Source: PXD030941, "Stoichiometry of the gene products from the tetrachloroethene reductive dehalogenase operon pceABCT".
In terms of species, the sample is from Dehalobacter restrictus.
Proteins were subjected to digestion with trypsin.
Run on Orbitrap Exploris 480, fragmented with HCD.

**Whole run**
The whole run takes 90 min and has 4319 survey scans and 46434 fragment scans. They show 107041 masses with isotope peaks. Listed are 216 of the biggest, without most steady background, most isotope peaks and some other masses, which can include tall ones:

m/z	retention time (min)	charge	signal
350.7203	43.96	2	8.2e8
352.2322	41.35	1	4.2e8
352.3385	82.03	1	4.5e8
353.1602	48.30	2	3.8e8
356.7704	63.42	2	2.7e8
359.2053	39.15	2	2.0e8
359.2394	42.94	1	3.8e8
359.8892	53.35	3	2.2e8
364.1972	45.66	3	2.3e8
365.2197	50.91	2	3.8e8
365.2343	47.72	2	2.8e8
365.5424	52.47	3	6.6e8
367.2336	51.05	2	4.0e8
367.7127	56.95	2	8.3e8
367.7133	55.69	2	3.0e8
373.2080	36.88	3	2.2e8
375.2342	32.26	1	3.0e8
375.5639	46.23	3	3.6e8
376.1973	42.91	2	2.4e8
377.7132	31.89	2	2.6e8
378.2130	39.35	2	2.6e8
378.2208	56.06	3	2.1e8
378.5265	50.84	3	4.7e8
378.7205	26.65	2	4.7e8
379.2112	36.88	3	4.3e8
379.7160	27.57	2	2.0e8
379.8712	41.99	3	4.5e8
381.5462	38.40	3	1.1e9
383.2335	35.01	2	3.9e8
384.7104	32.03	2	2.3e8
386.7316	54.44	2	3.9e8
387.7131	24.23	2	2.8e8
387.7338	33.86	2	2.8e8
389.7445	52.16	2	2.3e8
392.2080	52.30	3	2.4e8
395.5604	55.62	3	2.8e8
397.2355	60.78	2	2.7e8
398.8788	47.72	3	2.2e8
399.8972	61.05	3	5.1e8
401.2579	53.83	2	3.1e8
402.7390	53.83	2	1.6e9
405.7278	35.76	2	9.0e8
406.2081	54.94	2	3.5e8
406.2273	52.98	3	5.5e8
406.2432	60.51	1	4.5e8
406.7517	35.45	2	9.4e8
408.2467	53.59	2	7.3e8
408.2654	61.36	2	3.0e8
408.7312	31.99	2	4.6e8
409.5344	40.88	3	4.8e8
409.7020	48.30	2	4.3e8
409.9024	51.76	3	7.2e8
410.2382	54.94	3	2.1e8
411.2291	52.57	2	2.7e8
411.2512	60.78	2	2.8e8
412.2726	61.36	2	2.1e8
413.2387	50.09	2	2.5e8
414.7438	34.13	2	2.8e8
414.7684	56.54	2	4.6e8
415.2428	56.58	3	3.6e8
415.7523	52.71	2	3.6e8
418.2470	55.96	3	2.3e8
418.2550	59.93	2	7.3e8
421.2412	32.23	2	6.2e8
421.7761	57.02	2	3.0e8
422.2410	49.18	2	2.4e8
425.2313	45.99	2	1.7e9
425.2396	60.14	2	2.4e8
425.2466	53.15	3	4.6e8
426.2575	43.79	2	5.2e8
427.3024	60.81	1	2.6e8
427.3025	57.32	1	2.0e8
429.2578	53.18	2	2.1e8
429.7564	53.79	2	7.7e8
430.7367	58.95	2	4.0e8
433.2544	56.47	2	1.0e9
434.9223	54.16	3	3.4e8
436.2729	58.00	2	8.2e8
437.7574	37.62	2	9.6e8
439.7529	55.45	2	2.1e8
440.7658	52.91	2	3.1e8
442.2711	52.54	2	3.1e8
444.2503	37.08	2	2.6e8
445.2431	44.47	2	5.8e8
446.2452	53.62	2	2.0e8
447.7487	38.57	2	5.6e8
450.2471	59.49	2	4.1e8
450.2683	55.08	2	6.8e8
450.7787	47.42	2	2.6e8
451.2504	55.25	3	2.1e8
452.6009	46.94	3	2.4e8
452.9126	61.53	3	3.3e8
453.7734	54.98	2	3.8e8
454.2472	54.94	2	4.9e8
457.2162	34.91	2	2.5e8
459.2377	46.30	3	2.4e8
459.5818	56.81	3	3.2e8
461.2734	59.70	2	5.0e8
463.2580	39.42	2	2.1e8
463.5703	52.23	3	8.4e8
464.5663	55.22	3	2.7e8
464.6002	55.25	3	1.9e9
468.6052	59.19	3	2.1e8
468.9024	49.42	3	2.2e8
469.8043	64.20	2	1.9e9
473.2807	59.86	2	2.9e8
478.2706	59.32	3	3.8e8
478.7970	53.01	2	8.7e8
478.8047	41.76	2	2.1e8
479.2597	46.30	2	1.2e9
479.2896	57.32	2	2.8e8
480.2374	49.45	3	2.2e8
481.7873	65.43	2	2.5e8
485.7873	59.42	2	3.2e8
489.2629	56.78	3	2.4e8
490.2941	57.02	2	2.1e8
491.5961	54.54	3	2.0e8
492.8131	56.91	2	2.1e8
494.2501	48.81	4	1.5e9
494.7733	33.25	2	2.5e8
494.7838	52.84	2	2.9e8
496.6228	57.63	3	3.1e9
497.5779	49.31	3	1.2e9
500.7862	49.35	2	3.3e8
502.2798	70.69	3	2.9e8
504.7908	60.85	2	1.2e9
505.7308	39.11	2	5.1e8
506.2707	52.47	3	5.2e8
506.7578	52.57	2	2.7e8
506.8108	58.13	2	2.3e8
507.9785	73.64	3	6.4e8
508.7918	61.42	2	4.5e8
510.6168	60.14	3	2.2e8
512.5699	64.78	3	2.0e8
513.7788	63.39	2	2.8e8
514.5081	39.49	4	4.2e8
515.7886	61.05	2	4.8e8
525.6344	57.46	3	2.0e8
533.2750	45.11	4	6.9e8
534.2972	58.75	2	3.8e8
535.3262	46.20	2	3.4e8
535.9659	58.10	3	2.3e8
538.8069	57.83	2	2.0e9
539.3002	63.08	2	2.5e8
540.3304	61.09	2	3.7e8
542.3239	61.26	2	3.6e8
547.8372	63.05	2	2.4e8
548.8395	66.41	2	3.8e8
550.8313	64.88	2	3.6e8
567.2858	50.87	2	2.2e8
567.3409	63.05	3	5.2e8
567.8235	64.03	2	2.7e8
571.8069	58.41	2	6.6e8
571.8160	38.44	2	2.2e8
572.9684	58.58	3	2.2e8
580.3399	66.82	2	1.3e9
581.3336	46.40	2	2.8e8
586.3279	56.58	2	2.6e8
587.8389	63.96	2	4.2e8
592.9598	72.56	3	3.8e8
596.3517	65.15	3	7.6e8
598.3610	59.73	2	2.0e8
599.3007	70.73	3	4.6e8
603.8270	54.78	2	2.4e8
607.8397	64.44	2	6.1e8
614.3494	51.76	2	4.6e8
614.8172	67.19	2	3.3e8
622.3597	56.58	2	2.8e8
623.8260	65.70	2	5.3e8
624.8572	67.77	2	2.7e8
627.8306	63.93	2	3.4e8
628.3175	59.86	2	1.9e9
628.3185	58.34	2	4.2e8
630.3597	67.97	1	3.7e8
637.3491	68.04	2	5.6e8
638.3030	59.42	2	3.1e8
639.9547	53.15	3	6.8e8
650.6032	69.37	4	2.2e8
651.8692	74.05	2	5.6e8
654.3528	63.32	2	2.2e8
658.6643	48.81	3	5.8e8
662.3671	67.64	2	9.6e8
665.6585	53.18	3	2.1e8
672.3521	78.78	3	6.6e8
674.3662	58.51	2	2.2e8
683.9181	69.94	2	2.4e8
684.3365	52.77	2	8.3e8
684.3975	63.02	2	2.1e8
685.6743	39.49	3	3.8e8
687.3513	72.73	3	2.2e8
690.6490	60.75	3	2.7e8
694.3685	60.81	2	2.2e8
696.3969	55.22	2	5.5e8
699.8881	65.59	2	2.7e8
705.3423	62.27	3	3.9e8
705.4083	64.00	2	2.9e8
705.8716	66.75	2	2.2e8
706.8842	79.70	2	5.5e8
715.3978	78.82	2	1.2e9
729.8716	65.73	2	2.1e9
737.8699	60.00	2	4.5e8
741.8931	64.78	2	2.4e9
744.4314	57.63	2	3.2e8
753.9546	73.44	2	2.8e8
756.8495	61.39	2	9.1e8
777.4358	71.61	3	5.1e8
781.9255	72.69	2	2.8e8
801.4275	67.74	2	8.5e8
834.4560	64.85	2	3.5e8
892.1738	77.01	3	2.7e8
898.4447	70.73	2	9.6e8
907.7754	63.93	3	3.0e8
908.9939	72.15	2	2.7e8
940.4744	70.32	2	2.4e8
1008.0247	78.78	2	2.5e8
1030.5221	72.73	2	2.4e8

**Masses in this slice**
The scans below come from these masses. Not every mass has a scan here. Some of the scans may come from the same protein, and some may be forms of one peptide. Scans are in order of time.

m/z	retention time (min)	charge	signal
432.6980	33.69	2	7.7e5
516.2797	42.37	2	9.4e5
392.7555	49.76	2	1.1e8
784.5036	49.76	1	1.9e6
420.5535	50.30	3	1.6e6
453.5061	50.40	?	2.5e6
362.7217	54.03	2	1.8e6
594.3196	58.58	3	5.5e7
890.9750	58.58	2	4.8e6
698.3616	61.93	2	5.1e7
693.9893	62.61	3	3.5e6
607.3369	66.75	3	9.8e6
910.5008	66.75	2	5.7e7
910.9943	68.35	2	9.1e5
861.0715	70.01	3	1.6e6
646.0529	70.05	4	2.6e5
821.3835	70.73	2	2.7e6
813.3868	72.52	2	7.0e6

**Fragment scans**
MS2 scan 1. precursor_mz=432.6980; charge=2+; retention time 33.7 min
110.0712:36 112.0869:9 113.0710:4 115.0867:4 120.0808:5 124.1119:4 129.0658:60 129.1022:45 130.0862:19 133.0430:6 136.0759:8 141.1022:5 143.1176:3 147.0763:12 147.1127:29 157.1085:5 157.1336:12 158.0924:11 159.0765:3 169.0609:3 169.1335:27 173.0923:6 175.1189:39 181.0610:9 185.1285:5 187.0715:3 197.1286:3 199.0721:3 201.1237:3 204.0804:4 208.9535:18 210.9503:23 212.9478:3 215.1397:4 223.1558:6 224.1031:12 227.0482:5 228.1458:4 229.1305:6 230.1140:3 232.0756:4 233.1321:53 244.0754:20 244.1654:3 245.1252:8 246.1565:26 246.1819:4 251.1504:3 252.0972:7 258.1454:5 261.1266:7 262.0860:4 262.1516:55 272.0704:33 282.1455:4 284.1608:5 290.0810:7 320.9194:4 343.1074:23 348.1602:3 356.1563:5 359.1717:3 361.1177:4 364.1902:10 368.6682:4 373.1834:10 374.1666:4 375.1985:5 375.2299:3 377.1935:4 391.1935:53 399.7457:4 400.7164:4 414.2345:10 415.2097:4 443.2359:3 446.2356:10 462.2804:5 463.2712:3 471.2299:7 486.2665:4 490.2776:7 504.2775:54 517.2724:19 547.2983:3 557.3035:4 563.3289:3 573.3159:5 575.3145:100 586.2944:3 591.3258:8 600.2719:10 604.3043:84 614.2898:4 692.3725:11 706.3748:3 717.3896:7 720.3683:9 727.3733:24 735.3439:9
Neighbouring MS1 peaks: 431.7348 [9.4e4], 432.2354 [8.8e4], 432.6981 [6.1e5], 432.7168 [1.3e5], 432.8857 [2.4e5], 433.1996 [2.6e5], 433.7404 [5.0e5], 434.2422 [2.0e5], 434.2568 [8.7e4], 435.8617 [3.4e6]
Rank 1: EC(+57.02)ALESR
Match confidence: very high
Protein: Cobyrinate a,c-diamide synthase (cbiA, A0A857DJ70)
Fragment matches: imm R-17 (112.0869), imm C(cam) (133.0430), y(1)-18 (157.1085), y(1)-17 (158.0924), y(1) (175.1189), y(2)-17 (245.1252), a(2) (262.0860), y(2) (262.1516), b(2)-18 (272.0704), b(2) (290.0810), b(3)-18 (343.1074), y(6)-18^2+ (359.1717), b(3) (361.1177), y(3)-18 (373.1834), y(3)-17 (374.1666), y(3) (391.1935), y(4)-18 (486.2665), y(4) (504.2775), y(5)-18 (557.3035), y(5) (575.3145), y(6) (735.3439)
Further peaks fit a co-eluting peptide: M(+15.99)ISAAEAR (2+, m/z 432.72): y(2) (246.1565), b(2) (261.1266), b(3) (348.1602), y(3) (375.1985), y(4) (446.2356), y(5) (517.2724), y(6) (604.3043), y(7) (717.3896)

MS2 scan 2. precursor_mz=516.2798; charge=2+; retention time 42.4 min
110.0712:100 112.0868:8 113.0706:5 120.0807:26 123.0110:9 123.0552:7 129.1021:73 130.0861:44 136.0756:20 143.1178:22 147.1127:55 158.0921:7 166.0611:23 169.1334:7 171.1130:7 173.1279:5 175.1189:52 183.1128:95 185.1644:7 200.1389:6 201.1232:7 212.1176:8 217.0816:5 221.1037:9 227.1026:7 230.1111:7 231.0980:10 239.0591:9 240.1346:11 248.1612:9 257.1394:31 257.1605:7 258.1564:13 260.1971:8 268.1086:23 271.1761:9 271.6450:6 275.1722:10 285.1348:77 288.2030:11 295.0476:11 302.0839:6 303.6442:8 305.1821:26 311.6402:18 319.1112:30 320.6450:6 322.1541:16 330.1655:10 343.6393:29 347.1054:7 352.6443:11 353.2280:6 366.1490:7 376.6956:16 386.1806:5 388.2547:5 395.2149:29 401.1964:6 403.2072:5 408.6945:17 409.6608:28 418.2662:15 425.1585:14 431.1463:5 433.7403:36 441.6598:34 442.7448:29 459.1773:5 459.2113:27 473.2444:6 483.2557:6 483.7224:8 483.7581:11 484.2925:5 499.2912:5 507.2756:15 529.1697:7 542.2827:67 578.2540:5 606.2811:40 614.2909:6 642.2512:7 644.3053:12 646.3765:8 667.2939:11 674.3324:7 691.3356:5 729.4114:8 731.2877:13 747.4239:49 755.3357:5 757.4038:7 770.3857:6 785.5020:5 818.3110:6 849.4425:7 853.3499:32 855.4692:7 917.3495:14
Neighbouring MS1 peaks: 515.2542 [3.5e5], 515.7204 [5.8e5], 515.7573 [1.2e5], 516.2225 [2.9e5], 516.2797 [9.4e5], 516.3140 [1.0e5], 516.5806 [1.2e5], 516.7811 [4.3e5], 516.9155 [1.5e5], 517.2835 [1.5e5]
Rank 1: FHTEVIGTK
Match confidence: very high
Protein: Cobyrinate a,c-diamide synthase (cbiA, A0A857DJ70)
Fragment matches: imm H (110.0712), imm F (120.0807), y(1)-18 (129.1021), y(1)-17 (130.0861), y(1) (147.1127), y(4)-17^2+ (201.1232), y(2) (248.1612), a(2) (257.1394), b(2) (285.1348), y(3) (305.1821), internal TEV (330.1655), b(3) (386.1806), y(4) (418.2662), y(8)-18^2+ (433.7403), y(8)^2+ (442.7448), parent-18^2+ (507.2756), b(5) (614.2909), y(6) (646.3765), y(7)-18 (729.4114), y(7) (747.4239)

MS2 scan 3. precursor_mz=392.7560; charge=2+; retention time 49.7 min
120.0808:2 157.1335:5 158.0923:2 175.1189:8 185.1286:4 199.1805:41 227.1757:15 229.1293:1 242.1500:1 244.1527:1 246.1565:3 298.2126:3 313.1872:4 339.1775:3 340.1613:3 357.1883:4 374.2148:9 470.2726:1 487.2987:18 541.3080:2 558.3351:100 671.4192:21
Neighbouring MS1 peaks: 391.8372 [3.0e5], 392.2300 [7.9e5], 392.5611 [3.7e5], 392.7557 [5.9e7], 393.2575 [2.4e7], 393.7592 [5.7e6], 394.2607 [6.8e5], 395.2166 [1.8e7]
Rank 1: LLAIQAR
Match confidence: very high
Protein: Cobyrinate a,c-diamide synthase (cbiA, A0A857DJ70)
Fragment matches: internal LA-28 (157.1335), y(1)-17 (158.0923), y(1) (175.1189), internal LA (185.1286), a(2) (199.1805), b(2) (227.1757), y(2)-17 (229.1293), internal IQ (242.1500), y(4)^2+ (244.1527), y(2) (246.1565), b(3) (298.2126), internal AIQ (313.1872), y(3)-17 (357.1883), y(3) (374.2148), y(4)-17 (470.2726), y(4) (487.2987), y(5)-17 (541.3080), y(5) (558.3351), y(6) (671.4192)

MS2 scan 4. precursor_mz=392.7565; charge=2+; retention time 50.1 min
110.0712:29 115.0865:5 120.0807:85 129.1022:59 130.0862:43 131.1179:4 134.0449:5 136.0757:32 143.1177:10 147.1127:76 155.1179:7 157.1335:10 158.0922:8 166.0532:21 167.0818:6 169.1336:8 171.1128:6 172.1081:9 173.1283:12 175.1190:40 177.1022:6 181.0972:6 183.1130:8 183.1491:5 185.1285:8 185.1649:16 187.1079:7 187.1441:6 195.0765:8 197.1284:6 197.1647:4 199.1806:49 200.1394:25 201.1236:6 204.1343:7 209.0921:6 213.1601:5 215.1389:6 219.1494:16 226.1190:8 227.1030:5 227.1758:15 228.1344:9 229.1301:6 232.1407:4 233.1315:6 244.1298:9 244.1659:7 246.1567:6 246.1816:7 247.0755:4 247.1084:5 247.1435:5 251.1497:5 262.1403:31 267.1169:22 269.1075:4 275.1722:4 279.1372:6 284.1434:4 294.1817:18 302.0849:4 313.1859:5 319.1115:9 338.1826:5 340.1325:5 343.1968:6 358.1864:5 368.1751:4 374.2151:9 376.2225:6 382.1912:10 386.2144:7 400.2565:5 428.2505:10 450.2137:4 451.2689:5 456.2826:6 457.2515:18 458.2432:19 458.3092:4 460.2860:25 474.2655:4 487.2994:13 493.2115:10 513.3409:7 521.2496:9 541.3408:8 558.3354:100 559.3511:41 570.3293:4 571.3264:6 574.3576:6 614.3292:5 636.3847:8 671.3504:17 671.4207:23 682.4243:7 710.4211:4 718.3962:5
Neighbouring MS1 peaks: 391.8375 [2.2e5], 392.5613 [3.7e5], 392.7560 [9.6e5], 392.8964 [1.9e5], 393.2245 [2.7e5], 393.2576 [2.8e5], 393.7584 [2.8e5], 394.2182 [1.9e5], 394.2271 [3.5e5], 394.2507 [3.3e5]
The same precursor as scan 3 and at about the same time. Recurring here: that scan's b(2), y(1), y(2), y(3), y(4), y(5) and y(6).
Rank 1: LLAIQAR
Match confidence: high
Protein: Cobyrinate a,c-diamide synthase (cbiA, A0A857DJ70)
Fragment matches: y(1)-17 (158.0922), y(1) (175.1190), a(2) (199.1806), b(2) (227.1758), y(2)-17 (229.1301), y(2) (246.1567), internal AIQ (313.1859), y(3) (374.2151), y(4) (487.2994), y(5) (558.3354), y(6) (671.4207)

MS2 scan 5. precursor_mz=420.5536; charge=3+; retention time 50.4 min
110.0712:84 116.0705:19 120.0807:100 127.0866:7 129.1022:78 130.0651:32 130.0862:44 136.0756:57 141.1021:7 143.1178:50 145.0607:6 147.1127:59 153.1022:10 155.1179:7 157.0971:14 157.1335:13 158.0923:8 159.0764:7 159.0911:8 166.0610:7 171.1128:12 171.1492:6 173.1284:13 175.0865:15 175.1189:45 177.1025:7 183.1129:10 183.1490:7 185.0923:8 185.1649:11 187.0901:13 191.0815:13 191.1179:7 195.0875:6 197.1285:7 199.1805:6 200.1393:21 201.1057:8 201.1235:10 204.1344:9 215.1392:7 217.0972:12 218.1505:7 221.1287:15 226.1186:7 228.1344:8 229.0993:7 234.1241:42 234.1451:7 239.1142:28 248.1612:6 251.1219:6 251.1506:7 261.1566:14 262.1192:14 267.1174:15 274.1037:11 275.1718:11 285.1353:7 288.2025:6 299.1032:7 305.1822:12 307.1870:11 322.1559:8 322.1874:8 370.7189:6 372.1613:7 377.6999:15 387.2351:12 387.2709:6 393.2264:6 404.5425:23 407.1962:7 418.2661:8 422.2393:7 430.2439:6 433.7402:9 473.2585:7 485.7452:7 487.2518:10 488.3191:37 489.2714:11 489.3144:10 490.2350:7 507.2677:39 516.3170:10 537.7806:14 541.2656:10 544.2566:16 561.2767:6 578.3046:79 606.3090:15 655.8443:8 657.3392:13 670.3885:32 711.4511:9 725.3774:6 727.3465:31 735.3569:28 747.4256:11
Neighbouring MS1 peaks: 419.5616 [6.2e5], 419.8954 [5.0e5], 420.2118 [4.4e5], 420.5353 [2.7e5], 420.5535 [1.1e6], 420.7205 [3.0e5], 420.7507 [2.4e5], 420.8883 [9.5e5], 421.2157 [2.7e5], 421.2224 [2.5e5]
Compared with scan 2, this peptide measures about 228.09 Da heavier. Shared peaks include that scan's y(1), y(2), y(3), y(4) and y(7).
Rank 1: PMFHTEVIGTK
Match confidence: moderate
Protein: Cobyrinate a,c-diamide synthase (cbiA, A0A857DJ70), if the peptide is right
Fragment matches: imm H (110.0712), y(2)-17^2+ (116.0705), imm F (120.0807), y(1)-18 (129.1022), y(1)-17 (130.0862), y(1) (147.1127), a(2) (201.1057), y(4)-17^2+ (201.1235), b(2) (229.0993), y(2) (248.1612), y(3) (305.1822), b(6)^2+ (372.1613), y(4) (418.2661), y(8)-18^2+ (433.7402), y(7) (747.4256)

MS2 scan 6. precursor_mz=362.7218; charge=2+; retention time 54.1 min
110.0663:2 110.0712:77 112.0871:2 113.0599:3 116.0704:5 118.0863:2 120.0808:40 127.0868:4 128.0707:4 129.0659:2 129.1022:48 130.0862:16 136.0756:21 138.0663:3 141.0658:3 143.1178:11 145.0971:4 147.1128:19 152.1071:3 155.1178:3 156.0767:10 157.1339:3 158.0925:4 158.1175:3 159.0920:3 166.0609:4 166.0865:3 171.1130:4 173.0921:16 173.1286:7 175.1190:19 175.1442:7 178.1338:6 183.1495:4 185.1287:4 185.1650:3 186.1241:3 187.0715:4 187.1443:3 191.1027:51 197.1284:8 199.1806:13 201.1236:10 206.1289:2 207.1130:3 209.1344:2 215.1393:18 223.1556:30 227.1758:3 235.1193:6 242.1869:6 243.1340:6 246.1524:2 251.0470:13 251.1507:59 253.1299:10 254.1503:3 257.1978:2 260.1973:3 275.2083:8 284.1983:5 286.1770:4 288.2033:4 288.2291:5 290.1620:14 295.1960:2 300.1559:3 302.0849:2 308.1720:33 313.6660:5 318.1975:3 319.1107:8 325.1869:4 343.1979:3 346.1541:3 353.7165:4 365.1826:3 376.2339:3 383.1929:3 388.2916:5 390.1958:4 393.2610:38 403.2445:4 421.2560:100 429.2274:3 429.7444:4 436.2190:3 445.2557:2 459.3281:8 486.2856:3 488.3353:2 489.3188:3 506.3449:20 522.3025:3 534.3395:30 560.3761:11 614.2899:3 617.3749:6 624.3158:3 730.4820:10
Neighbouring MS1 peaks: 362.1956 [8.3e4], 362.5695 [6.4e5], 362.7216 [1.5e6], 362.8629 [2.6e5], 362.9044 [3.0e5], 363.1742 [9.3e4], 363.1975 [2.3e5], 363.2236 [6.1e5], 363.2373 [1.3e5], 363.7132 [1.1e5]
Rank 1: HLGLITA
Match confidence: high
Protein: Cobyrinate a,c-diamide synthase (cbiA, A0A857DJ70)
Fragment matches: imm H (110.0712), internal LG-28 (143.1178), internal LG (171.1130), y(2)-18 (173.0921), internal IT-28 (187.1443), y(2) (191.1027), internal IT-18 (197.1284), internal LI-28 (199.1806), internal IT (215.1393), a(2) (223.1556), internal LI (227.1758), b(2) (251.1507), internal LGL (284.1983), y(3)-18 (286.1770), b(3)-18 (290.1620), b(3) (308.1720), b(6)^2+ (318.1975), parent-18^2+ (353.7165), a(4) (393.2610), b(4)-18 (403.2445), b(4) (421.2560), a(5) (506.3449), b(5) (534.3395), b(6)-18 (617.3749)

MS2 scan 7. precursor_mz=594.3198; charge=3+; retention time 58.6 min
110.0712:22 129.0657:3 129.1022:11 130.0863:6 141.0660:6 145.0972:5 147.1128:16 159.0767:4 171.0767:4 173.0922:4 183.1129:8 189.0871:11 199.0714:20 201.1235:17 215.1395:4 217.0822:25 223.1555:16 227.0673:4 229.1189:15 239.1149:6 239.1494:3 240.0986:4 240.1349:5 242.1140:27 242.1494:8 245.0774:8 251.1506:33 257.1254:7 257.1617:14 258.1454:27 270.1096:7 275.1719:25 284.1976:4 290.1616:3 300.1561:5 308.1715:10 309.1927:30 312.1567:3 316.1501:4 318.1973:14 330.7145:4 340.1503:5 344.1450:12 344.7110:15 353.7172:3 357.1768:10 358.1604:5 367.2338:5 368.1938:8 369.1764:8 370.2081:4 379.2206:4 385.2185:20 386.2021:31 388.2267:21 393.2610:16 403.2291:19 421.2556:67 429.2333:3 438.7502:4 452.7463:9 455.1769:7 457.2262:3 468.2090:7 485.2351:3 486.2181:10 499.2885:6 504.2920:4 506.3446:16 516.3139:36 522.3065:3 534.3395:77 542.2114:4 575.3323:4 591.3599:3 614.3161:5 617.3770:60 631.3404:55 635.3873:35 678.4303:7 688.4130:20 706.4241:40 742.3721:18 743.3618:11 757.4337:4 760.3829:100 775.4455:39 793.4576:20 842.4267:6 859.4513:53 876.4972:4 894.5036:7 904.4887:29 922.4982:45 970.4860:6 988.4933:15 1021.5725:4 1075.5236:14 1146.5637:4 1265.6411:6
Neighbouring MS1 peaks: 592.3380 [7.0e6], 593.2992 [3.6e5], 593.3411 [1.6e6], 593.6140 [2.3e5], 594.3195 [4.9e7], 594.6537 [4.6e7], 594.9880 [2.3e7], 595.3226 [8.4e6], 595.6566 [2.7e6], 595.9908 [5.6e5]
Relative to scan 6, this peptide measures about 1056.51 Da heavier. The peaks in common include that scan's b(2), b(3), b(4), b(5) and b(6)^2+.
Rank 1: HLGLITASEVEDLQQK
Match confidence: very high
Protein: Cobyrinate a,c-diamide synthase (cbiA, A0A857DJ70)
Fragment matches: imm H (110.0712), y(1)-18 (129.1022), y(1)-17 (130.0863), internal AS-18 (141.0660), internal TA-28 (145.0972), y(1) (147.1128), internal AS (159.0767), internal TA (173.0922), internal SE-28 (189.0871), internal SE-18 (199.0714), internal EV-28 (201.1235), internal IT (215.1395), internal SE (217.0822), a(2) (223.1555), internal ED-18 (227.0673), internal EV (229.1189), internal LQ (242.1494), internal ED (245.0774), b(2) (251.1506), internal QQ (257.1254), y(2)-18 (257.1617), y(2)-17 (258.1454), y(2) (275.1719), internal LGL (284.1976), b(3)-18 (290.1616), b(3) (308.1715), b(6)-18^2+ (309.1927), internal SEV (316.1501), b(6)^2+ (318.1973), internal EVE-18 (340.1503), internal VED (344.1450), b(7)-18^2+ (344.7110), b(7)^2+ (353.7172), internal DLQ (357.1768), internal EVE (358.1604), internal LQQ (370.2081), y(3)-18 (385.2185), y(3)-17 (386.2021), b(8)-18^2+ (388.2267), a(4) (393.2610), y(3) (403.2291), b(4) (421.2556), b(9)-18^2+ (452.7463), internal VEDL (457.2262), internal DLQQ (485.2351), internal EDLQ (486.2181), y(4)-17 (499.2885), a(5) (506.3446), y(4) (516.3139), b(5) (534.3395), y(5)-17 (614.3161), b(6)-18 (617.3770), y(5) (631.3404), b(6) (635.3873), a(7) (678.4303), b(7)-18 (688.4130), b(7) (706.4241), y(6)-18 (742.3721), y(6)-17 (743.3618), y(6) (760.3829), b(8)-18 (775.4455), b(8) (793.4576), y(7)-17 (842.4267), y(7) (859.4513), a(9) (894.5036), b(9)-18 (904.4887), b(9) (922.4982), y(8)-18 (970.4860), y(8) (988.4933), b(10) (1021.5725), y(9) (1075.5236), y(10) (1146.5637), b(12) (1265.6411)

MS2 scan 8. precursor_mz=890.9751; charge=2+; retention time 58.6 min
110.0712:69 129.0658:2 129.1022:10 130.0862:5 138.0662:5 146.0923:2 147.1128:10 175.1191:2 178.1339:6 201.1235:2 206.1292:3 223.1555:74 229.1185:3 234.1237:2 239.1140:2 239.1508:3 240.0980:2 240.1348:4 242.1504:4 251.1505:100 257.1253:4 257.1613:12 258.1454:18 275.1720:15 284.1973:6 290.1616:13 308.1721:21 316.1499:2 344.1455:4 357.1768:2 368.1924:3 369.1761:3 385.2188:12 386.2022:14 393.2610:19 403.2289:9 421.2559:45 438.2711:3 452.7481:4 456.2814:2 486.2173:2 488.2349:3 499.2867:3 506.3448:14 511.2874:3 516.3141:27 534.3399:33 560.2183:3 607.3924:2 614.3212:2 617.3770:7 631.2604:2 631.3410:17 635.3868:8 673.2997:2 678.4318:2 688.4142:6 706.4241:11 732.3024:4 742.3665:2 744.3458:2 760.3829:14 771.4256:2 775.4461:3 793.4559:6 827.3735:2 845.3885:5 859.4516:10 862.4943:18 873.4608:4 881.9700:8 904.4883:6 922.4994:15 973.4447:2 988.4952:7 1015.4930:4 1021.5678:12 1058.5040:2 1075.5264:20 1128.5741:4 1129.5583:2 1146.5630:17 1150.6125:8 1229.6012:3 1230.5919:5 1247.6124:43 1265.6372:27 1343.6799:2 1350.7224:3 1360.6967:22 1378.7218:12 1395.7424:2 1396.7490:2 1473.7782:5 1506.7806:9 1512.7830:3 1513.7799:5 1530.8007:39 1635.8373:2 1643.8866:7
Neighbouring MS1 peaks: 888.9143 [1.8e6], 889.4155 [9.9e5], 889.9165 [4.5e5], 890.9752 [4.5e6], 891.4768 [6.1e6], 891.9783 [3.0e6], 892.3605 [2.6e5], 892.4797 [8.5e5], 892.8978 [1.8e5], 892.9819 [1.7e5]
Same neutral mass as scan 7, at another charge and at about the same time. Recurring here: scan 7's y(3), y(4), y(5), y(6), y(7), y(8), y(9) and y(10).
Rank 1: HLGLITASEVEDLQQK
Match confidence: very high
Protein: Cobyrinate a,c-diamide synthase (cbiA, A0A857DJ70)
Fragment matches: imm H (110.0712), y(1)-18 (129.1022), y(1)-17 (130.0862), y(1) (147.1128), internal EV-28 (201.1235), a(2) (223.1555), internal EV (229.1185), internal LQ (242.1504), b(2) (251.1505), internal QQ (257.1253), y(2)-18 (257.1613), y(2)-17 (258.1454), y(2) (275.1720), internal LGL (284.1973), b(3)-18 (290.1616), b(3) (308.1721), internal SEV (316.1499), internal VED (344.1455), internal DLQ (357.1768), y(3)-18 (385.2188), y(3)-17 (386.2022), a(4) (393.2610), y(3) (403.2289), b(4) (421.2559), b(9)-18^2+ (452.7481), internal EDLQ (486.2173), y(4)-17 (499.2867), a(5) (506.3448), b(10)^2+ (511.2874), y(4) (516.3141), b(5) (534.3399), a(6) (607.3924), b(6)-18 (617.3770), y(5) (631.3410), b(6) (635.3868), a(7) (678.4318), b(7)-18 (688.4142), b(7) (706.4241), y(6)-18 (742.3665), y(6) (760.3829), b(8)-18 (775.4461), b(8) (793.4559), y(7) (859.4516), parent-18^2+ (881.9700), b(9)-18 (904.4883), b(9) (922.4994), y(8) (988.4952), b(10) (1021.5678), y(9)-17 (1058.5040), y(9) (1075.5264), y(10) (1146.5630), b(11) (1150.6125), y(11)-18 (1229.6012), y(11)-17 (1230.5919), y(11) (1247.6124), b(12) (1265.6372), y(12)-17 (1343.6799), a(13) (1350.7224), y(12) (1360.6967), b(13) (1378.7218), y(13) (1473.7782), b(14) (1506.7806), y(14)-18 (1512.7830), y(14)-17 (1513.7799), y(14) (1530.8007), y(15) (1643.8866)

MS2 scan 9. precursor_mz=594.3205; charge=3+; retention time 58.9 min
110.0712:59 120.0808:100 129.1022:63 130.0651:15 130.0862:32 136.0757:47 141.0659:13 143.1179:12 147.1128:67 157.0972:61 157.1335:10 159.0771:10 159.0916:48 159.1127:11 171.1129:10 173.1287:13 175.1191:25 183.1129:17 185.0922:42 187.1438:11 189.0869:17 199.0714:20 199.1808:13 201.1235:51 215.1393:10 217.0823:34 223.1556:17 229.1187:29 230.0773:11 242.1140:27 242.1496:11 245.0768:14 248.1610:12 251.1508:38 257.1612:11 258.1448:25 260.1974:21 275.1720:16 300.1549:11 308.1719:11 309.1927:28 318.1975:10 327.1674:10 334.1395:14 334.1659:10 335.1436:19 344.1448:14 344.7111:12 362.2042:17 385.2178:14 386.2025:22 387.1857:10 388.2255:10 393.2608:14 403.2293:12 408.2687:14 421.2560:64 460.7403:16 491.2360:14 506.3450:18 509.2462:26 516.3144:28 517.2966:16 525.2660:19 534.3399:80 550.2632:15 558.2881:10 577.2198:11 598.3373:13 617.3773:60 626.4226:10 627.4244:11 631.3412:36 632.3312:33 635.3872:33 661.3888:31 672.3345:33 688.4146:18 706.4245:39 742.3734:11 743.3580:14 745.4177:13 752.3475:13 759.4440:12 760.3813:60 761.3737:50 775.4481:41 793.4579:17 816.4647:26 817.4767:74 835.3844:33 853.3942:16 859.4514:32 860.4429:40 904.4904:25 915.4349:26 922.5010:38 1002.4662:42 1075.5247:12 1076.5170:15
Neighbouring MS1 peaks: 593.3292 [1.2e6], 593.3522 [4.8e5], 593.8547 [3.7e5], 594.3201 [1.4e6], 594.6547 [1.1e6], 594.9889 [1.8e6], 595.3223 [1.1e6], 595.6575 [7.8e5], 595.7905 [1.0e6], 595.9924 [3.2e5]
The same precursor as scan 7 and at about the same time. Recurring here: that scan's y(1), y(2), y(3), y(4), y(5), y(6), y(7) and y(9).
Rank 1: HLGLITASEVEDLQQK
Match confidence: very high
Protein: Cobyrinate a,c-diamide synthase (cbiA, A0A857DJ70)
Fragment matches: imm H (110.0712), y(1)-18 (129.1022), y(1)-17 (130.0862), y(1) (147.1128), a(2) (223.1556), b(2) (251.1508), y(2)-18 (257.1612), y(2)-17 (258.1448), y(2) (275.1720), b(3) (308.1719), b(6)-18^2+ (309.1927), b(6)^2+ (318.1975), internal VED (344.1448), b(7)-18^2+ (344.7111), y(3)-18 (385.2178), y(3)-17 (386.2025), internal ASEV (387.1857), b(8)-18^2+ (388.2255), a(4) (393.2608), y(3) (403.2293), b(4) (421.2560), a(5) (506.3450), y(4) (516.3144), b(5) (534.3399), b(6)-18 (617.3773), y(5) (631.3412), b(6) (635.3872), y(12)-17^2+ (672.3345), b(7)-18 (688.4146), b(7) (706.4245), y(6)-18 (742.3734), y(6)-17 (743.3580), y(6) (760.3813), b(8)-18 (775.4481), b(8) (793.4579), y(7) (859.4514), b(9)-18 (904.4904), b(9) (922.5010), y(9) (1075.5247)

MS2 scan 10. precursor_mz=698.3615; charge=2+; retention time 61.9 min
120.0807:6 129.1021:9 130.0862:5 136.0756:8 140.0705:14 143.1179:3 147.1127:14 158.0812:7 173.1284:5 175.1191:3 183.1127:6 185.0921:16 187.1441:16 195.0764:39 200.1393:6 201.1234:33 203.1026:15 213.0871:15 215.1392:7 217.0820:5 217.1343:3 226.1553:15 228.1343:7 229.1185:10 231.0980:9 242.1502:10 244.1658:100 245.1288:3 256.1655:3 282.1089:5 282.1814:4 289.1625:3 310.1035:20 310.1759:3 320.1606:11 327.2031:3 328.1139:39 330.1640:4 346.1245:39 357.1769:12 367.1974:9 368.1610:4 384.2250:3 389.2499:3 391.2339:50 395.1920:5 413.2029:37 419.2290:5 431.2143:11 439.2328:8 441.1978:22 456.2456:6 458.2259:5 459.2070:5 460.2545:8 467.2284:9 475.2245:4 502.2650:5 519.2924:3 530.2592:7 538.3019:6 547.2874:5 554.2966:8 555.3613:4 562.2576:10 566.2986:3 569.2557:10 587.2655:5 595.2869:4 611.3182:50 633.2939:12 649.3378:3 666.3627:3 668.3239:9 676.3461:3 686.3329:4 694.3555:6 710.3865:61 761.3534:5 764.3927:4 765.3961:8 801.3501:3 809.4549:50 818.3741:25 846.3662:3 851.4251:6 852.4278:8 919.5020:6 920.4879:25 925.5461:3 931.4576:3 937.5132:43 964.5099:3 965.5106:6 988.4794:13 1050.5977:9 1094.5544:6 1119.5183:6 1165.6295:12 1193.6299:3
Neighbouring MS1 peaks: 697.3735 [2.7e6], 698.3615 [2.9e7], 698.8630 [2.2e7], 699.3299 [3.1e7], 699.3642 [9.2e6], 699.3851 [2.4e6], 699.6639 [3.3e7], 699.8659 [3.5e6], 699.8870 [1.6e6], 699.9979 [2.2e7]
Rank 1: ETDIQVVGYFPK
Match confidence: very high
Protein: Cobyrinate a,c-diamide synthase (cbiA, A0A857DJ70)
Fragment matches: imm F (120.0807), y(1)-18 (129.1021), y(1)-17 (130.0862), imm Y (136.0756), y(1) (147.1127), internal QV-28 (200.1393), internal DI-28 (201.1234), a(2) (203.1026), b(2)-18 (213.0871), internal TD (217.0820), internal FP-28 (217.1343), y(2)-18 (226.1553), internal QV (228.1343), internal DI (229.1185), b(2) (231.0980), internal IQ (242.1502), y(2) (244.1658), internal FP (245.1288), internal VVG (256.1655), internal VGY (320.1606), internal QVV (327.2031), b(3)-18 (328.1139), internal TDI (330.1640), b(3) (346.1245), internal DIQ (357.1769), internal GYF (368.1610), internal QVVG (384.2250), y(3) (391.2339), internal VVGY (419.2290), a(4) (431.2143), b(4)-18 (441.1978), internal DIQV (456.2456), internal TDIQ (458.2259), b(4) (459.2070), internal VGYF (467.2284), y(4) (554.2966), b(5)-18 (569.2557), b(5) (587.2655), y(5) (611.3182), b(6)-18 (668.3239), b(6) (686.3329), y(6) (710.3865), y(7) (809.4549), y(8)-17 (920.4879), y(8) (937.5132), y(9) (1050.5977), y(10) (1165.6295)

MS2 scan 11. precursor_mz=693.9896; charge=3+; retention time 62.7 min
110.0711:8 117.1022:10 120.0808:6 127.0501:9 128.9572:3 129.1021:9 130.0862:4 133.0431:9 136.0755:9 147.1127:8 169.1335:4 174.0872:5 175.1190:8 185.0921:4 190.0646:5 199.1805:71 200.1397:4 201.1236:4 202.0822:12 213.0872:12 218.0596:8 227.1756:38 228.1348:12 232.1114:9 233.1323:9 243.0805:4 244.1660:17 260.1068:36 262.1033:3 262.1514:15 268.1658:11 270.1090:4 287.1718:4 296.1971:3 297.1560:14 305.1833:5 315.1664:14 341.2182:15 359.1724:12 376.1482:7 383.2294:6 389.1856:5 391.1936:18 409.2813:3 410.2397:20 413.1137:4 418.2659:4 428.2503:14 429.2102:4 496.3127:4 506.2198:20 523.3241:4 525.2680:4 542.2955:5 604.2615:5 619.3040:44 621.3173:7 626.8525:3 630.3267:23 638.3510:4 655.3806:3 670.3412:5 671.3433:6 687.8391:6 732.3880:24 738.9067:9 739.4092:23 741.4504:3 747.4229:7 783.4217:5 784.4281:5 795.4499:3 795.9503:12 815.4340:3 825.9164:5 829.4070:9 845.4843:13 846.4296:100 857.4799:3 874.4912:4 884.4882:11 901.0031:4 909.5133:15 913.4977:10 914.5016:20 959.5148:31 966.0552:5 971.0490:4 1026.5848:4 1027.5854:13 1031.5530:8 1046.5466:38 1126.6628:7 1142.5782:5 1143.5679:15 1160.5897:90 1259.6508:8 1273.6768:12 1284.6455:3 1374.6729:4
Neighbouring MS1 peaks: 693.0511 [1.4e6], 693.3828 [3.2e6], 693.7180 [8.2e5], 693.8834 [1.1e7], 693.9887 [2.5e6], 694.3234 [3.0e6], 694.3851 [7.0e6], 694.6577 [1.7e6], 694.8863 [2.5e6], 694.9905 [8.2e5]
Compared with scan 2, the neutral mass is about 1048.40 Da heavier. The peaks in common include that scan's y(1), y(3), y(4) and y(7).
Rank 1: C(+57.02)GPDYIDPMFHTEVIGTK
Match confidence: high
Protein: Cobyrinate a,c-diamide synthase (cbiA, A0A857DJ70)
Fragment matches: imm H (110.0711), imm F (120.0808), y(1)-18 (129.1021), y(1)-17 (130.0862), a(1) (133.0431), imm Y (136.0755), y(1) (147.1127), a(2) (190.0646), y(4)-17^2+ (201.1236), b(2) (218.0596), y(3)-18 (287.1718), y(3) (305.1833), y(4) (418.2659), y(11)-18^2+ (621.3173), y(11)^2+ (630.3267), y(12)^2+ (687.8391), y(7) (747.4229), y(14)^2+ (825.9164), y(8) (884.4882), y(9) (1031.5530), y(11) (1259.6508), y(12) (1374.6729)
Further peaks fit a co-eluting peptide: ILNSINILDESR (2+, m/z 693.88): y(1) (175.1190), b(2) (227.1756), y(2) (262.1514), b(3) (341.2182), y(3) (391.1936), b(4) (428.2503), y(4) (506.2198), y(5) (619.3040), b(6) (655.3806), y(6) (732.3880), y(7) (846.4296), y(8) (959.5148), y(9) (1046.5466), y(10) (1160.5897), y(11) (1273.6768)

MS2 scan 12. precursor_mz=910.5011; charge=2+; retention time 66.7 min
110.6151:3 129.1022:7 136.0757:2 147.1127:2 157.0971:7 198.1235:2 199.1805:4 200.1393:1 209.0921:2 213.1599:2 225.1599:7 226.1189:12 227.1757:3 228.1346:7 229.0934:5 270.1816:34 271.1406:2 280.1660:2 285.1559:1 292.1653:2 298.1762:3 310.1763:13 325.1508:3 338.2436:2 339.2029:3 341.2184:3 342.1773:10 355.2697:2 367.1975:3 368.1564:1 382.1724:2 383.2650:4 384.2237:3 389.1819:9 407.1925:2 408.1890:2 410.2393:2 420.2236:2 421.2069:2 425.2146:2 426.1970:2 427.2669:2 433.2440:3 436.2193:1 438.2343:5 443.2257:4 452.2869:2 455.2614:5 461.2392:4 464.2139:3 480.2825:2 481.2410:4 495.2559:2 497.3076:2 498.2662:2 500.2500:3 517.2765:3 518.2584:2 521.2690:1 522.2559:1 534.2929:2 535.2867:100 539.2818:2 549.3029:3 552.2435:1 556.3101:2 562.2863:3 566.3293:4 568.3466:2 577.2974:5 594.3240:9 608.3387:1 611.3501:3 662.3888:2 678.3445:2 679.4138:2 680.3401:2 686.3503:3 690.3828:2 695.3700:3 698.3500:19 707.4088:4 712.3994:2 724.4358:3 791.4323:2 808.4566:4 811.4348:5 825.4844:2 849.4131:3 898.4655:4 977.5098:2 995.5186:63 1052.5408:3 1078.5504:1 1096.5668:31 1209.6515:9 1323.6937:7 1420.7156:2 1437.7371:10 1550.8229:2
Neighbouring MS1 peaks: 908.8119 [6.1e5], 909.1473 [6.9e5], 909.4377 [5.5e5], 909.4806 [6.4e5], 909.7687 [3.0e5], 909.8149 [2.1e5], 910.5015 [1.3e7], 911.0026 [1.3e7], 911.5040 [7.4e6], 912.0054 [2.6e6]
Rank 1: GVILNNLTPSLYPQYK
Match confidence: very high
Protein: Cobyrinate a,c-diamide synthase (cbiA, A0A857DJ70)
Fragment matches: a(2) (129.1022), imm Y (136.0757), y(1) (147.1127), b(2) (157.0971), internal PQ-28 (198.1235), internal IL-28 (199.1805), internal LN-28 (200.1393), internal VI (213.1599), internal PQ (226.1189), internal IL (227.1757), internal LN (228.1346), internal NN (229.0934), b(3) (270.1816), internal PSL-18 (280.1660), y(2)-18 (292.1653), internal PSL (298.1762), y(2) (310.1763), internal ILN (341.2184), internal LNN (342.1773), a(4) (355.2697), b(4) (383.2650), internal YPQ (389.1819), y(3)-18 (420.2236), y(3)-17 (421.2069), y(3) (438.2343), internal NNLT (443.2257), internal ILNN (455.2614), internal PSLY (461.2392), b(5)-17 (480.2825), b(5) (497.3076), y(8)^2+ (498.2662), y(4)-18 (517.2765), y(4)-17 (518.2584), y(4) (535.2867), internal YPQY (552.2435), b(6)-17 (594.3240), b(6) (611.3501), internal PSLYPQ (686.3503), y(5) (698.3500), b(7)-17 (707.4088), b(7) (724.4358), b(8)-17 (808.4566), y(6) (811.4348), b(8) (825.4844), y(7) (898.4655), y(8)-18 (977.5098), y(8) (995.5186), y(9)-18 (1078.5504), y(9) (1096.5668), y(10) (1209.6515), y(11) (1323.6937), y(12)-17 (1420.7156), y(12) (1437.7371), y(13) (1550.8229)

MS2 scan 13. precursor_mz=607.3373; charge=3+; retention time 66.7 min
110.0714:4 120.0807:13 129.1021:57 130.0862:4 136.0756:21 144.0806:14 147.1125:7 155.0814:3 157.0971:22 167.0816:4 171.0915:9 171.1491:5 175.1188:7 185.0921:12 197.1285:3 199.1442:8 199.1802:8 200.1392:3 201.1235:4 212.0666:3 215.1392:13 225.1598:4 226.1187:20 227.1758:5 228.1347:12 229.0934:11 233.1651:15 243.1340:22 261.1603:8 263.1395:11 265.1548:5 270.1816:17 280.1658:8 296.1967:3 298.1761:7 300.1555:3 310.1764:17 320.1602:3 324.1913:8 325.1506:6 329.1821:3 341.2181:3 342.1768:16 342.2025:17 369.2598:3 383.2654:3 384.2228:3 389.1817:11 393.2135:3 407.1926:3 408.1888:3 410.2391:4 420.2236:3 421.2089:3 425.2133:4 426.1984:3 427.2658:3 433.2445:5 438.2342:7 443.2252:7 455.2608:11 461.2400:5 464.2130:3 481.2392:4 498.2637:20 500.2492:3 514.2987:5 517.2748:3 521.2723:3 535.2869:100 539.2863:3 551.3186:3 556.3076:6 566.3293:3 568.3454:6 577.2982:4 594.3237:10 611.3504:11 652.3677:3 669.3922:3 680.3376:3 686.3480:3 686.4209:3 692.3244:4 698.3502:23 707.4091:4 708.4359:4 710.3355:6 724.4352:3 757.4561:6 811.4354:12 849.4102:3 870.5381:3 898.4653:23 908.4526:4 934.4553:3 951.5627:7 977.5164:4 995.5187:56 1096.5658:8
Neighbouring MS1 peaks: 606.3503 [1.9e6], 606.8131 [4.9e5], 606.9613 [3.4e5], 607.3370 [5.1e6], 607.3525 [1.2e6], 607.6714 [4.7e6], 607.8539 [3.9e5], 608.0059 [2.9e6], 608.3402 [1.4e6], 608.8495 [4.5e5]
The same neutral mass as scan 12, at another charge and at about the same time. Recurring here: that scan's y(3), y(4), y(5), y(6), y(7), y(8), y(8)^2+ and y(9).
Rank 1: GVILNNLTPSLYPQYK
Match confidence: very high
Protein: Cobyrinate a,c-diamide synthase (cbiA, A0A857DJ70)
Fragment matches: a(2) (129.1021), y(1)-17 (130.0862), imm Y (136.0756), y(1) (147.1125), b(2) (157.0971), internal PS-18 (167.0816), internal PS (185.0921), internal LT-18 (197.1285), internal IL-28 (199.1802), internal LN-28 (200.1392), internal SL (201.1235), internal LT (215.1392), internal PQ (226.1187), internal IL (227.1758), internal LN (228.1347), internal NN (229.0934), b(3) (270.1816), internal PSL-18 (280.1658), internal PSL (298.1761), y(2) (310.1764), internal NLT (329.1821), internal ILN (341.2181), internal LNN (342.1768), b(4) (383.2654), internal YPQ (389.1817), y(3)-18 (420.2236), y(3)-17 (421.2089), y(3) (438.2342), internal NNLT (443.2252), internal ILNN (455.2608), internal PSLY (461.2400), y(8)^2+ (498.2637), y(4)-18 (517.2748), y(4) (535.2869), b(6)-17 (594.3237), b(6) (611.3504), internal PSLYPQ (686.3480), y(5) (698.3502), b(7)-17 (707.4091), b(7) (724.4352), y(6) (811.4354), y(7) (898.4653), y(8)-18 (977.5164), y(8) (995.5187), y(9) (1096.5658)

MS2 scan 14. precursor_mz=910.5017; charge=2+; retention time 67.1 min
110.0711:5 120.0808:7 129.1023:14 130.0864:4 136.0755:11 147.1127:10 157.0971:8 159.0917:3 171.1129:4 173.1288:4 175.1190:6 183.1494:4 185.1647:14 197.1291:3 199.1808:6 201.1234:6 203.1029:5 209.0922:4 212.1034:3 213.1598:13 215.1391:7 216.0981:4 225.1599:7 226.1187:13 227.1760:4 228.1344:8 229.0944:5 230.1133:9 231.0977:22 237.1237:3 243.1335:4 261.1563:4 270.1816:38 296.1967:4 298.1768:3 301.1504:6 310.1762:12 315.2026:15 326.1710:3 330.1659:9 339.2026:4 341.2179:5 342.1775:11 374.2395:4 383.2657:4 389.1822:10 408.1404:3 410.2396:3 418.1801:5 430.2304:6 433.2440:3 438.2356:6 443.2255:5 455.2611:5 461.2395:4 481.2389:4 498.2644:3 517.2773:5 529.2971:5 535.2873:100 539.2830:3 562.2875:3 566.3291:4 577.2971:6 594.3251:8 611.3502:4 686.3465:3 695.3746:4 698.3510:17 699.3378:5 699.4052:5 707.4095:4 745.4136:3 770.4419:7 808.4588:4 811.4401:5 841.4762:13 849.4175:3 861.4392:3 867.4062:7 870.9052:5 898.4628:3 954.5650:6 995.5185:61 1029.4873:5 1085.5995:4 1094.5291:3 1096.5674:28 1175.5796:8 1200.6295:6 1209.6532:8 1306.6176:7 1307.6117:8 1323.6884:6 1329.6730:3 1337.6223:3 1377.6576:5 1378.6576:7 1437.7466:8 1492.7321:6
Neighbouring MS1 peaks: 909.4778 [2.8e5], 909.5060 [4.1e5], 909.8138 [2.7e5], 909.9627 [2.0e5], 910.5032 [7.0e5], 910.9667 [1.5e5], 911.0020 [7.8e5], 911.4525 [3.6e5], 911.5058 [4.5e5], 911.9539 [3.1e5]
The same precursor as scan 12 and at about the same time. The peaks in common include scan 12's y(6), y(7), y(8), y(8)^2+, y(9), y(10), y(11) and y(12).
Rank 1: GVILNNLTPSLYPQYK
Match confidence: very high
Protein: Cobyrinate a,c-diamide synthase (cbiA, A0A857DJ70)
Fragment matches: a(2) (129.1023), y(1)-17 (130.0864), imm Y (136.0755), y(1) (147.1127), b(2) (157.0971), internal SL-28 (173.1288), internal VI-28 (185.1647), internal LT-18 (197.1291), internal IL-28 (199.1808), internal SL (201.1234), internal VI (213.1598), internal LT (215.1391), internal PQ (226.1187), internal IL (227.1760), internal LN (228.1344), internal NN (229.0944), b(3) (270.1816), internal PSL (298.1768), y(2) (310.1762), internal ILN (341.2179), internal LNN (342.1775), b(4) (383.2657), internal YPQ (389.1822), y(3) (438.2356), internal NNLT (443.2255), internal ILNN (455.2611), internal PSLY (461.2395), y(8)^2+ (498.2644), y(4)-18 (517.2773), y(4) (535.2873), b(6)-17 (594.3251), b(6) (611.3502), internal PSLYPQ (686.3465), y(5) (698.3510), b(7)-17 (707.4095), b(8)-17 (808.4588), y(6) (811.4401), y(7) (898.4628), y(8) (995.5185), y(9) (1096.5674), y(10) (1209.6532), y(11) (1323.6884), y(12) (1437.7466)

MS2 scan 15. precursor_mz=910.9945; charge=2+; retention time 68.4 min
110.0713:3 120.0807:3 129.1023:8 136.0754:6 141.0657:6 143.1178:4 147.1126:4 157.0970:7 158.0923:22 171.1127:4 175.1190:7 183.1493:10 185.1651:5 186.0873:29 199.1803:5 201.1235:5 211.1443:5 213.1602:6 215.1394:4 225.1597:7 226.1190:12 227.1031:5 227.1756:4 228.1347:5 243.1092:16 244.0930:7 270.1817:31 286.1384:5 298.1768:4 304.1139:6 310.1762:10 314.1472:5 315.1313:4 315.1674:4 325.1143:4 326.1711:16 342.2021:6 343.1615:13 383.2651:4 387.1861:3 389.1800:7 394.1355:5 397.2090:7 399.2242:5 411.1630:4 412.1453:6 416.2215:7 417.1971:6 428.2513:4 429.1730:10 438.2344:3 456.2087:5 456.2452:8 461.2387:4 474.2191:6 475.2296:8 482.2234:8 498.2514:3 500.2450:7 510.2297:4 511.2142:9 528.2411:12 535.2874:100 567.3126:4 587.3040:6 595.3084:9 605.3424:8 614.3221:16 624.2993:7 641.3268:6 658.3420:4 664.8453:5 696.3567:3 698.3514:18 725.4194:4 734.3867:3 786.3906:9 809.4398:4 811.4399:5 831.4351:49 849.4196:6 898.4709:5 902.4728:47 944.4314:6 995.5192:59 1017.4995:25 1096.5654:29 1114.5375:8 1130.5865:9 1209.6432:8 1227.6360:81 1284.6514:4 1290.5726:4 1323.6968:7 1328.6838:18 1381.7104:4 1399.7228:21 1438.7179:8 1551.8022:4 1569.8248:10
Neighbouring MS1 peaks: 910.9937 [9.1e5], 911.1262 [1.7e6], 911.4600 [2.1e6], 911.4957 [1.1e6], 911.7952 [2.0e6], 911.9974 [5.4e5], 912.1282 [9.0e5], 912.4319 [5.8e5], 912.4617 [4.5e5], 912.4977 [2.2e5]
Compared with scan 13, this peptide measures about 0.98 Da heavier. Shared peaks include that scan's y(2), y(3), y(4), y(5), y(6), y(7), y(8) and y(9). Moved by the same mass: that scan's b(7) to 725.4194.
Rank 1: GVILN(+0.98)NLTPSLYPQYK
Match confidence: high
Protein: Cobyrinate a,c-diamide synthase (cbiA, A0A857DJ70)
Fragment matches: a(2) (129.1023), imm Y (136.0754), y(1) (147.1126), b(2) (157.0970), b(3) (270.1817), internal TPS (286.1384), internal PSL (298.1768), y(2) (310.1762), internal ILN(+0.98) (342.2021), internal LN(+0.98)N (343.1615), b(4) (383.2651), internal YPQ (389.1800), internal LTPS (399.2242), y(3) (438.2344), internal ILN(+0.98)N (456.2452), internal PSLY (461.2387), y(4) (535.2874), b(6)-17 (595.3084), y(5) (698.3514), b(7) (725.4194), b(8)-17 (809.4398), y(6) (811.4399), y(7) (898.4709), parent-17^2+ (902.4728), y(8) (995.5192), y(9) (1096.5654), y(10) (1209.6432), y(11) (1323.6968), y(12) (1438.7179), y(13) (1551.8022)

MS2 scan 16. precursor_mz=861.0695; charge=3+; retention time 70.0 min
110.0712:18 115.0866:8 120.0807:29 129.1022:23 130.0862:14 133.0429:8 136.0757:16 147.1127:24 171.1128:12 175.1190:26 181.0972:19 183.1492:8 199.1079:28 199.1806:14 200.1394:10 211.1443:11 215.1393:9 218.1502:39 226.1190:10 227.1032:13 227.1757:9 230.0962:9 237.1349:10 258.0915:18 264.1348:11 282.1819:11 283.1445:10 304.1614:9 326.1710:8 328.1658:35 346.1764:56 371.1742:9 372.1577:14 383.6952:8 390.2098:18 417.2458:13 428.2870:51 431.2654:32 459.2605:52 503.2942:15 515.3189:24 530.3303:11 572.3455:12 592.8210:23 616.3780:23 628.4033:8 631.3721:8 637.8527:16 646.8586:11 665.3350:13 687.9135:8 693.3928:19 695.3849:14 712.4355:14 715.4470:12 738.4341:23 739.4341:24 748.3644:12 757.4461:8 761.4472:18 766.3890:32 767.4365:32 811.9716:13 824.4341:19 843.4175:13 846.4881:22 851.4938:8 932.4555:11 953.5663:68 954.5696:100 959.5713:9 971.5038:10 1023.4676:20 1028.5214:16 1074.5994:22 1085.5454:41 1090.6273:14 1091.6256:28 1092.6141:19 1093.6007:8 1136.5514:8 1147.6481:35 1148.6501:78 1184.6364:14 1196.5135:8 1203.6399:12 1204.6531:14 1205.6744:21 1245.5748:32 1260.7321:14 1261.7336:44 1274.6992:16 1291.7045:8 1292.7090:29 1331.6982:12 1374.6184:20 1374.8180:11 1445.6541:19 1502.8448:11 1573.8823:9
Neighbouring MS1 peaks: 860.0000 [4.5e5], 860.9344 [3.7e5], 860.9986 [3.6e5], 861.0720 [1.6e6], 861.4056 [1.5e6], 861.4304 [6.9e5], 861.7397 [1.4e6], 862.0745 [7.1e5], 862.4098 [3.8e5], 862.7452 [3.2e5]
Rank 1: HVLSNNTPC(+57.02)IAEC(+57.02)GGFMYLLER
Match confidence: very high
Protein: Cobyrinate a,c-diamide synthase (cbiA, A0A857DJ70)
Fragment matches: imm H (110.0712), imm F (120.0807), imm C(cam) (133.0429), imm Y (136.0757), y(1) (175.1190), b(2) (237.1349), y(2) (304.1614), internal PC(+57.02)I (371.1742), b(7)^2+ (383.6952), y(3) (417.2458), y(4) (530.3303), b(6) (665.3350), y(5) (693.3928), b(7) (766.3890), y(6) (824.4341), y(7) (971.5038), b(9) (1023.4676), y(8) (1028.5214), y(9) (1085.5454), b(10) (1136.5514), y(10) (1245.5748), y(11) (1374.6184), y(12) (1445.6541)

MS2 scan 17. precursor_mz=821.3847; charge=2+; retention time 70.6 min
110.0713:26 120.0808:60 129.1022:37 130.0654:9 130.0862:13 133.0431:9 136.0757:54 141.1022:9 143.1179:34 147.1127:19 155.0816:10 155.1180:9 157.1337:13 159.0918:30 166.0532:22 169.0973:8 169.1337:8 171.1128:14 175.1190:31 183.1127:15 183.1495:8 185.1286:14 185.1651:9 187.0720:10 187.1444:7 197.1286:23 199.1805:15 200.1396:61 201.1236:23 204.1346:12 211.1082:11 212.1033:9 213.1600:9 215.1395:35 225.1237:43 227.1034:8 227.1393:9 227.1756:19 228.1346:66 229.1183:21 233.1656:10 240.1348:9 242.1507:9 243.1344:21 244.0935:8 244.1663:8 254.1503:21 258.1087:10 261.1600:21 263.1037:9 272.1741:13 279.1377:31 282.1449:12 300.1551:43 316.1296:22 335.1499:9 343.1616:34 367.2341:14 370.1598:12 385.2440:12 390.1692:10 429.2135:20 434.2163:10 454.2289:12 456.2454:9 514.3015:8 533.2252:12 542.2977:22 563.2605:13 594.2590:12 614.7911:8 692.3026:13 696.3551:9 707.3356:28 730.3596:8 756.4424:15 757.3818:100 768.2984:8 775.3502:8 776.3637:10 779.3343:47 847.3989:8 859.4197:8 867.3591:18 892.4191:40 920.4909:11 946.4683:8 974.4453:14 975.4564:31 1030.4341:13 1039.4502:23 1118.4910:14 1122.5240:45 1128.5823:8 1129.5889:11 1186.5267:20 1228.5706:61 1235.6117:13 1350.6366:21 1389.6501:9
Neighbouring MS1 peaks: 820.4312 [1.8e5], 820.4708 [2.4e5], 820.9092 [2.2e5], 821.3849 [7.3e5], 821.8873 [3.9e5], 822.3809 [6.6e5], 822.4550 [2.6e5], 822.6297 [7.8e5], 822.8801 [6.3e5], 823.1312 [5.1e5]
Rank 1: NLDLFM(+15.99)LSEEVC(+57.02)R
Match confidence: very high
Protein: Cobyrinate a,c-diamide synthase (cbiA, A0A857DJ70)
Fragment matches: imm F (120.0808), imm C(cam) (133.0431), y(1) (175.1190), a(2) (200.1396), b(2)-17 (211.1082), b(2) (228.1346), y(2) (335.1499), b(3) (343.1616), y(6)^2+ (390.1692), y(3) (434.2163), b(4) (456.2454), y(4) (563.2605), y(5) (692.3026), y(6) (779.3343), y(7) (892.4191), y(8)-64 (975.4564), y(8) (1039.4502), y(9)-64 (1122.5240), y(9) (1186.5267), y(10)-64 (1235.6117), y(11)-64 (1350.6366)

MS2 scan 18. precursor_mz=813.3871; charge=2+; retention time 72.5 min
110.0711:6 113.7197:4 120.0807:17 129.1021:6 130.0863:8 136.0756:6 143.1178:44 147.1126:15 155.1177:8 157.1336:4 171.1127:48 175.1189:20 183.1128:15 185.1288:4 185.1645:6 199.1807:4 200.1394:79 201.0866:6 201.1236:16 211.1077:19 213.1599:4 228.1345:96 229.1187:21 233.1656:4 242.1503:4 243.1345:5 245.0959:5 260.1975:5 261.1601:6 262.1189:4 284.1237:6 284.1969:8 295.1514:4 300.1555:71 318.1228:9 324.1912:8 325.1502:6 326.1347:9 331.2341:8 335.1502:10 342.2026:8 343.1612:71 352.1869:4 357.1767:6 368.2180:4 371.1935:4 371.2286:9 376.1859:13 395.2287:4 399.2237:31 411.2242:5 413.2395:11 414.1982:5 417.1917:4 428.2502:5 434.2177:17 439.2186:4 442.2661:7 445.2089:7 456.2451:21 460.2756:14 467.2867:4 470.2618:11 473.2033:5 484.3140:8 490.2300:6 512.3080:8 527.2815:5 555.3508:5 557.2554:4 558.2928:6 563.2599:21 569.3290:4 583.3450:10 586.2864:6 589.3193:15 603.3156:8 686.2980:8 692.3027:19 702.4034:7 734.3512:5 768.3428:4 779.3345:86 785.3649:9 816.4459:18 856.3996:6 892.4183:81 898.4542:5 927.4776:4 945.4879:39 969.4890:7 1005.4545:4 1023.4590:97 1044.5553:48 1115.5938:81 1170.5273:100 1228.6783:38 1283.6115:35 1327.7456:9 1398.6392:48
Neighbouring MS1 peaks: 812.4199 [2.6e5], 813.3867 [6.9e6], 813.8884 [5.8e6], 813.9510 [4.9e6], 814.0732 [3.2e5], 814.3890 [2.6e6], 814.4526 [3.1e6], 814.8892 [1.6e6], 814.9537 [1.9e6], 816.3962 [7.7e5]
Against scan 17, the neutral mass is about 16.00 Da lighter. Recurring here: scan 17's b(4), y(1), y(2), y(3), y(4), y(5), y(6) and y(7). Shifted by that mass: scan 17's y(8) to 1023.4590, y(9) to 1170.5273.
Rank 1: NLDLFMLSEEVC(+57.02)R
Match confidence: very high
Protein: Cobyrinate a,c-diamide synthase (cbiA, A0A857DJ70)
Fragment matches: imm F (120.0807), y(1) (175.1189), internal LS-18 (183.1128), a(2) (200.1394), internal LS (201.1236), b(2)-17 (211.1077), b(2) (228.1345), internal LD (229.1187), internal LF-28 (233.1656), internal LF (261.1601), y(2)-17 (318.1228), b(3)-18 (325.1502), b(3)-17 (326.1347), y(2) (335.1502), internal LDL (342.2026), b(3) (343.1612), internal DLF (376.1859), y(3)-17 (417.1917), a(4) (428.2502), y(3) (434.2177), b(4)-17 (439.2186), b(4) (456.2451), y(4) (563.2599), b(5)-17 (586.2864), b(5) (603.3156), y(5) (692.3027), b(6) (734.3512), y(6) (779.3345), y(7) (892.4183), y(8)-18 (1005.4545), y(8) (1023.4590), y(9) (1170.5273), y(10) (1283.6115), y(11) (1398.6392)

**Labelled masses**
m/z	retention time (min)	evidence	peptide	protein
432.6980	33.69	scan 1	EC(+57.02)ALESR	cbiA
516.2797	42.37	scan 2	FHTEVIGTK	cbiA
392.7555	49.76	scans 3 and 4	LLAIQAR	cbiA
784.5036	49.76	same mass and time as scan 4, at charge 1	LLAIQAR	cbiA
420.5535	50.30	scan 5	PMFHTEVIGTK (uncertain)	cbiA, if the peptide is right
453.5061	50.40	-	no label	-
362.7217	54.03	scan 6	HLGLITA	cbiA
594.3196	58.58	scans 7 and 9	HLGLITASEVEDLQQK	cbiA
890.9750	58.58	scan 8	HLGLITASEVEDLQQK	cbiA
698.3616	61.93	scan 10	ETDIQVVGYFPK	cbiA
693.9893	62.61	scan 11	C(+57.02)GPDYIDPMFHTEVIGTK	cbiA
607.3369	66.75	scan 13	GVILNNLTPSLYPQYK	cbiA
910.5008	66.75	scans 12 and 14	GVILNNLTPSLYPQYK	cbiA
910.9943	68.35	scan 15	GVILN(+0.98)NLTPSLYPQYK	cbiA
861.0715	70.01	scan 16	HVLSNNTPC(+57.02)IAEC(+57.02)GGFMYLLER	cbiA
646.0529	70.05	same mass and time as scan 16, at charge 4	HVLSNNTPC(+57.02)IAEC(+57.02)GGFMYLLER	cbiA
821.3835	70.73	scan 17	NLDLFM(+15.99)LSEEVC(+57.02)R	cbiA
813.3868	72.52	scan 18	NLDLFMLSEEVC(+57.02)R	cbiA

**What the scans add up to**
- Scans 1, 2, 3, 4, 6, 7, 8, 9, 10, 11, 12, 13, 14, 15, 16, 17 and 18: 10 peptides of Cobyrinate a,c-diamide synthase (cbiA, A0A857DJ70). These scans cover residues 42-59, 62-74, 150-165, 171-182, 185-207, 210-216 and 318-339 of its 456 residues. Scan 5 may belong here too.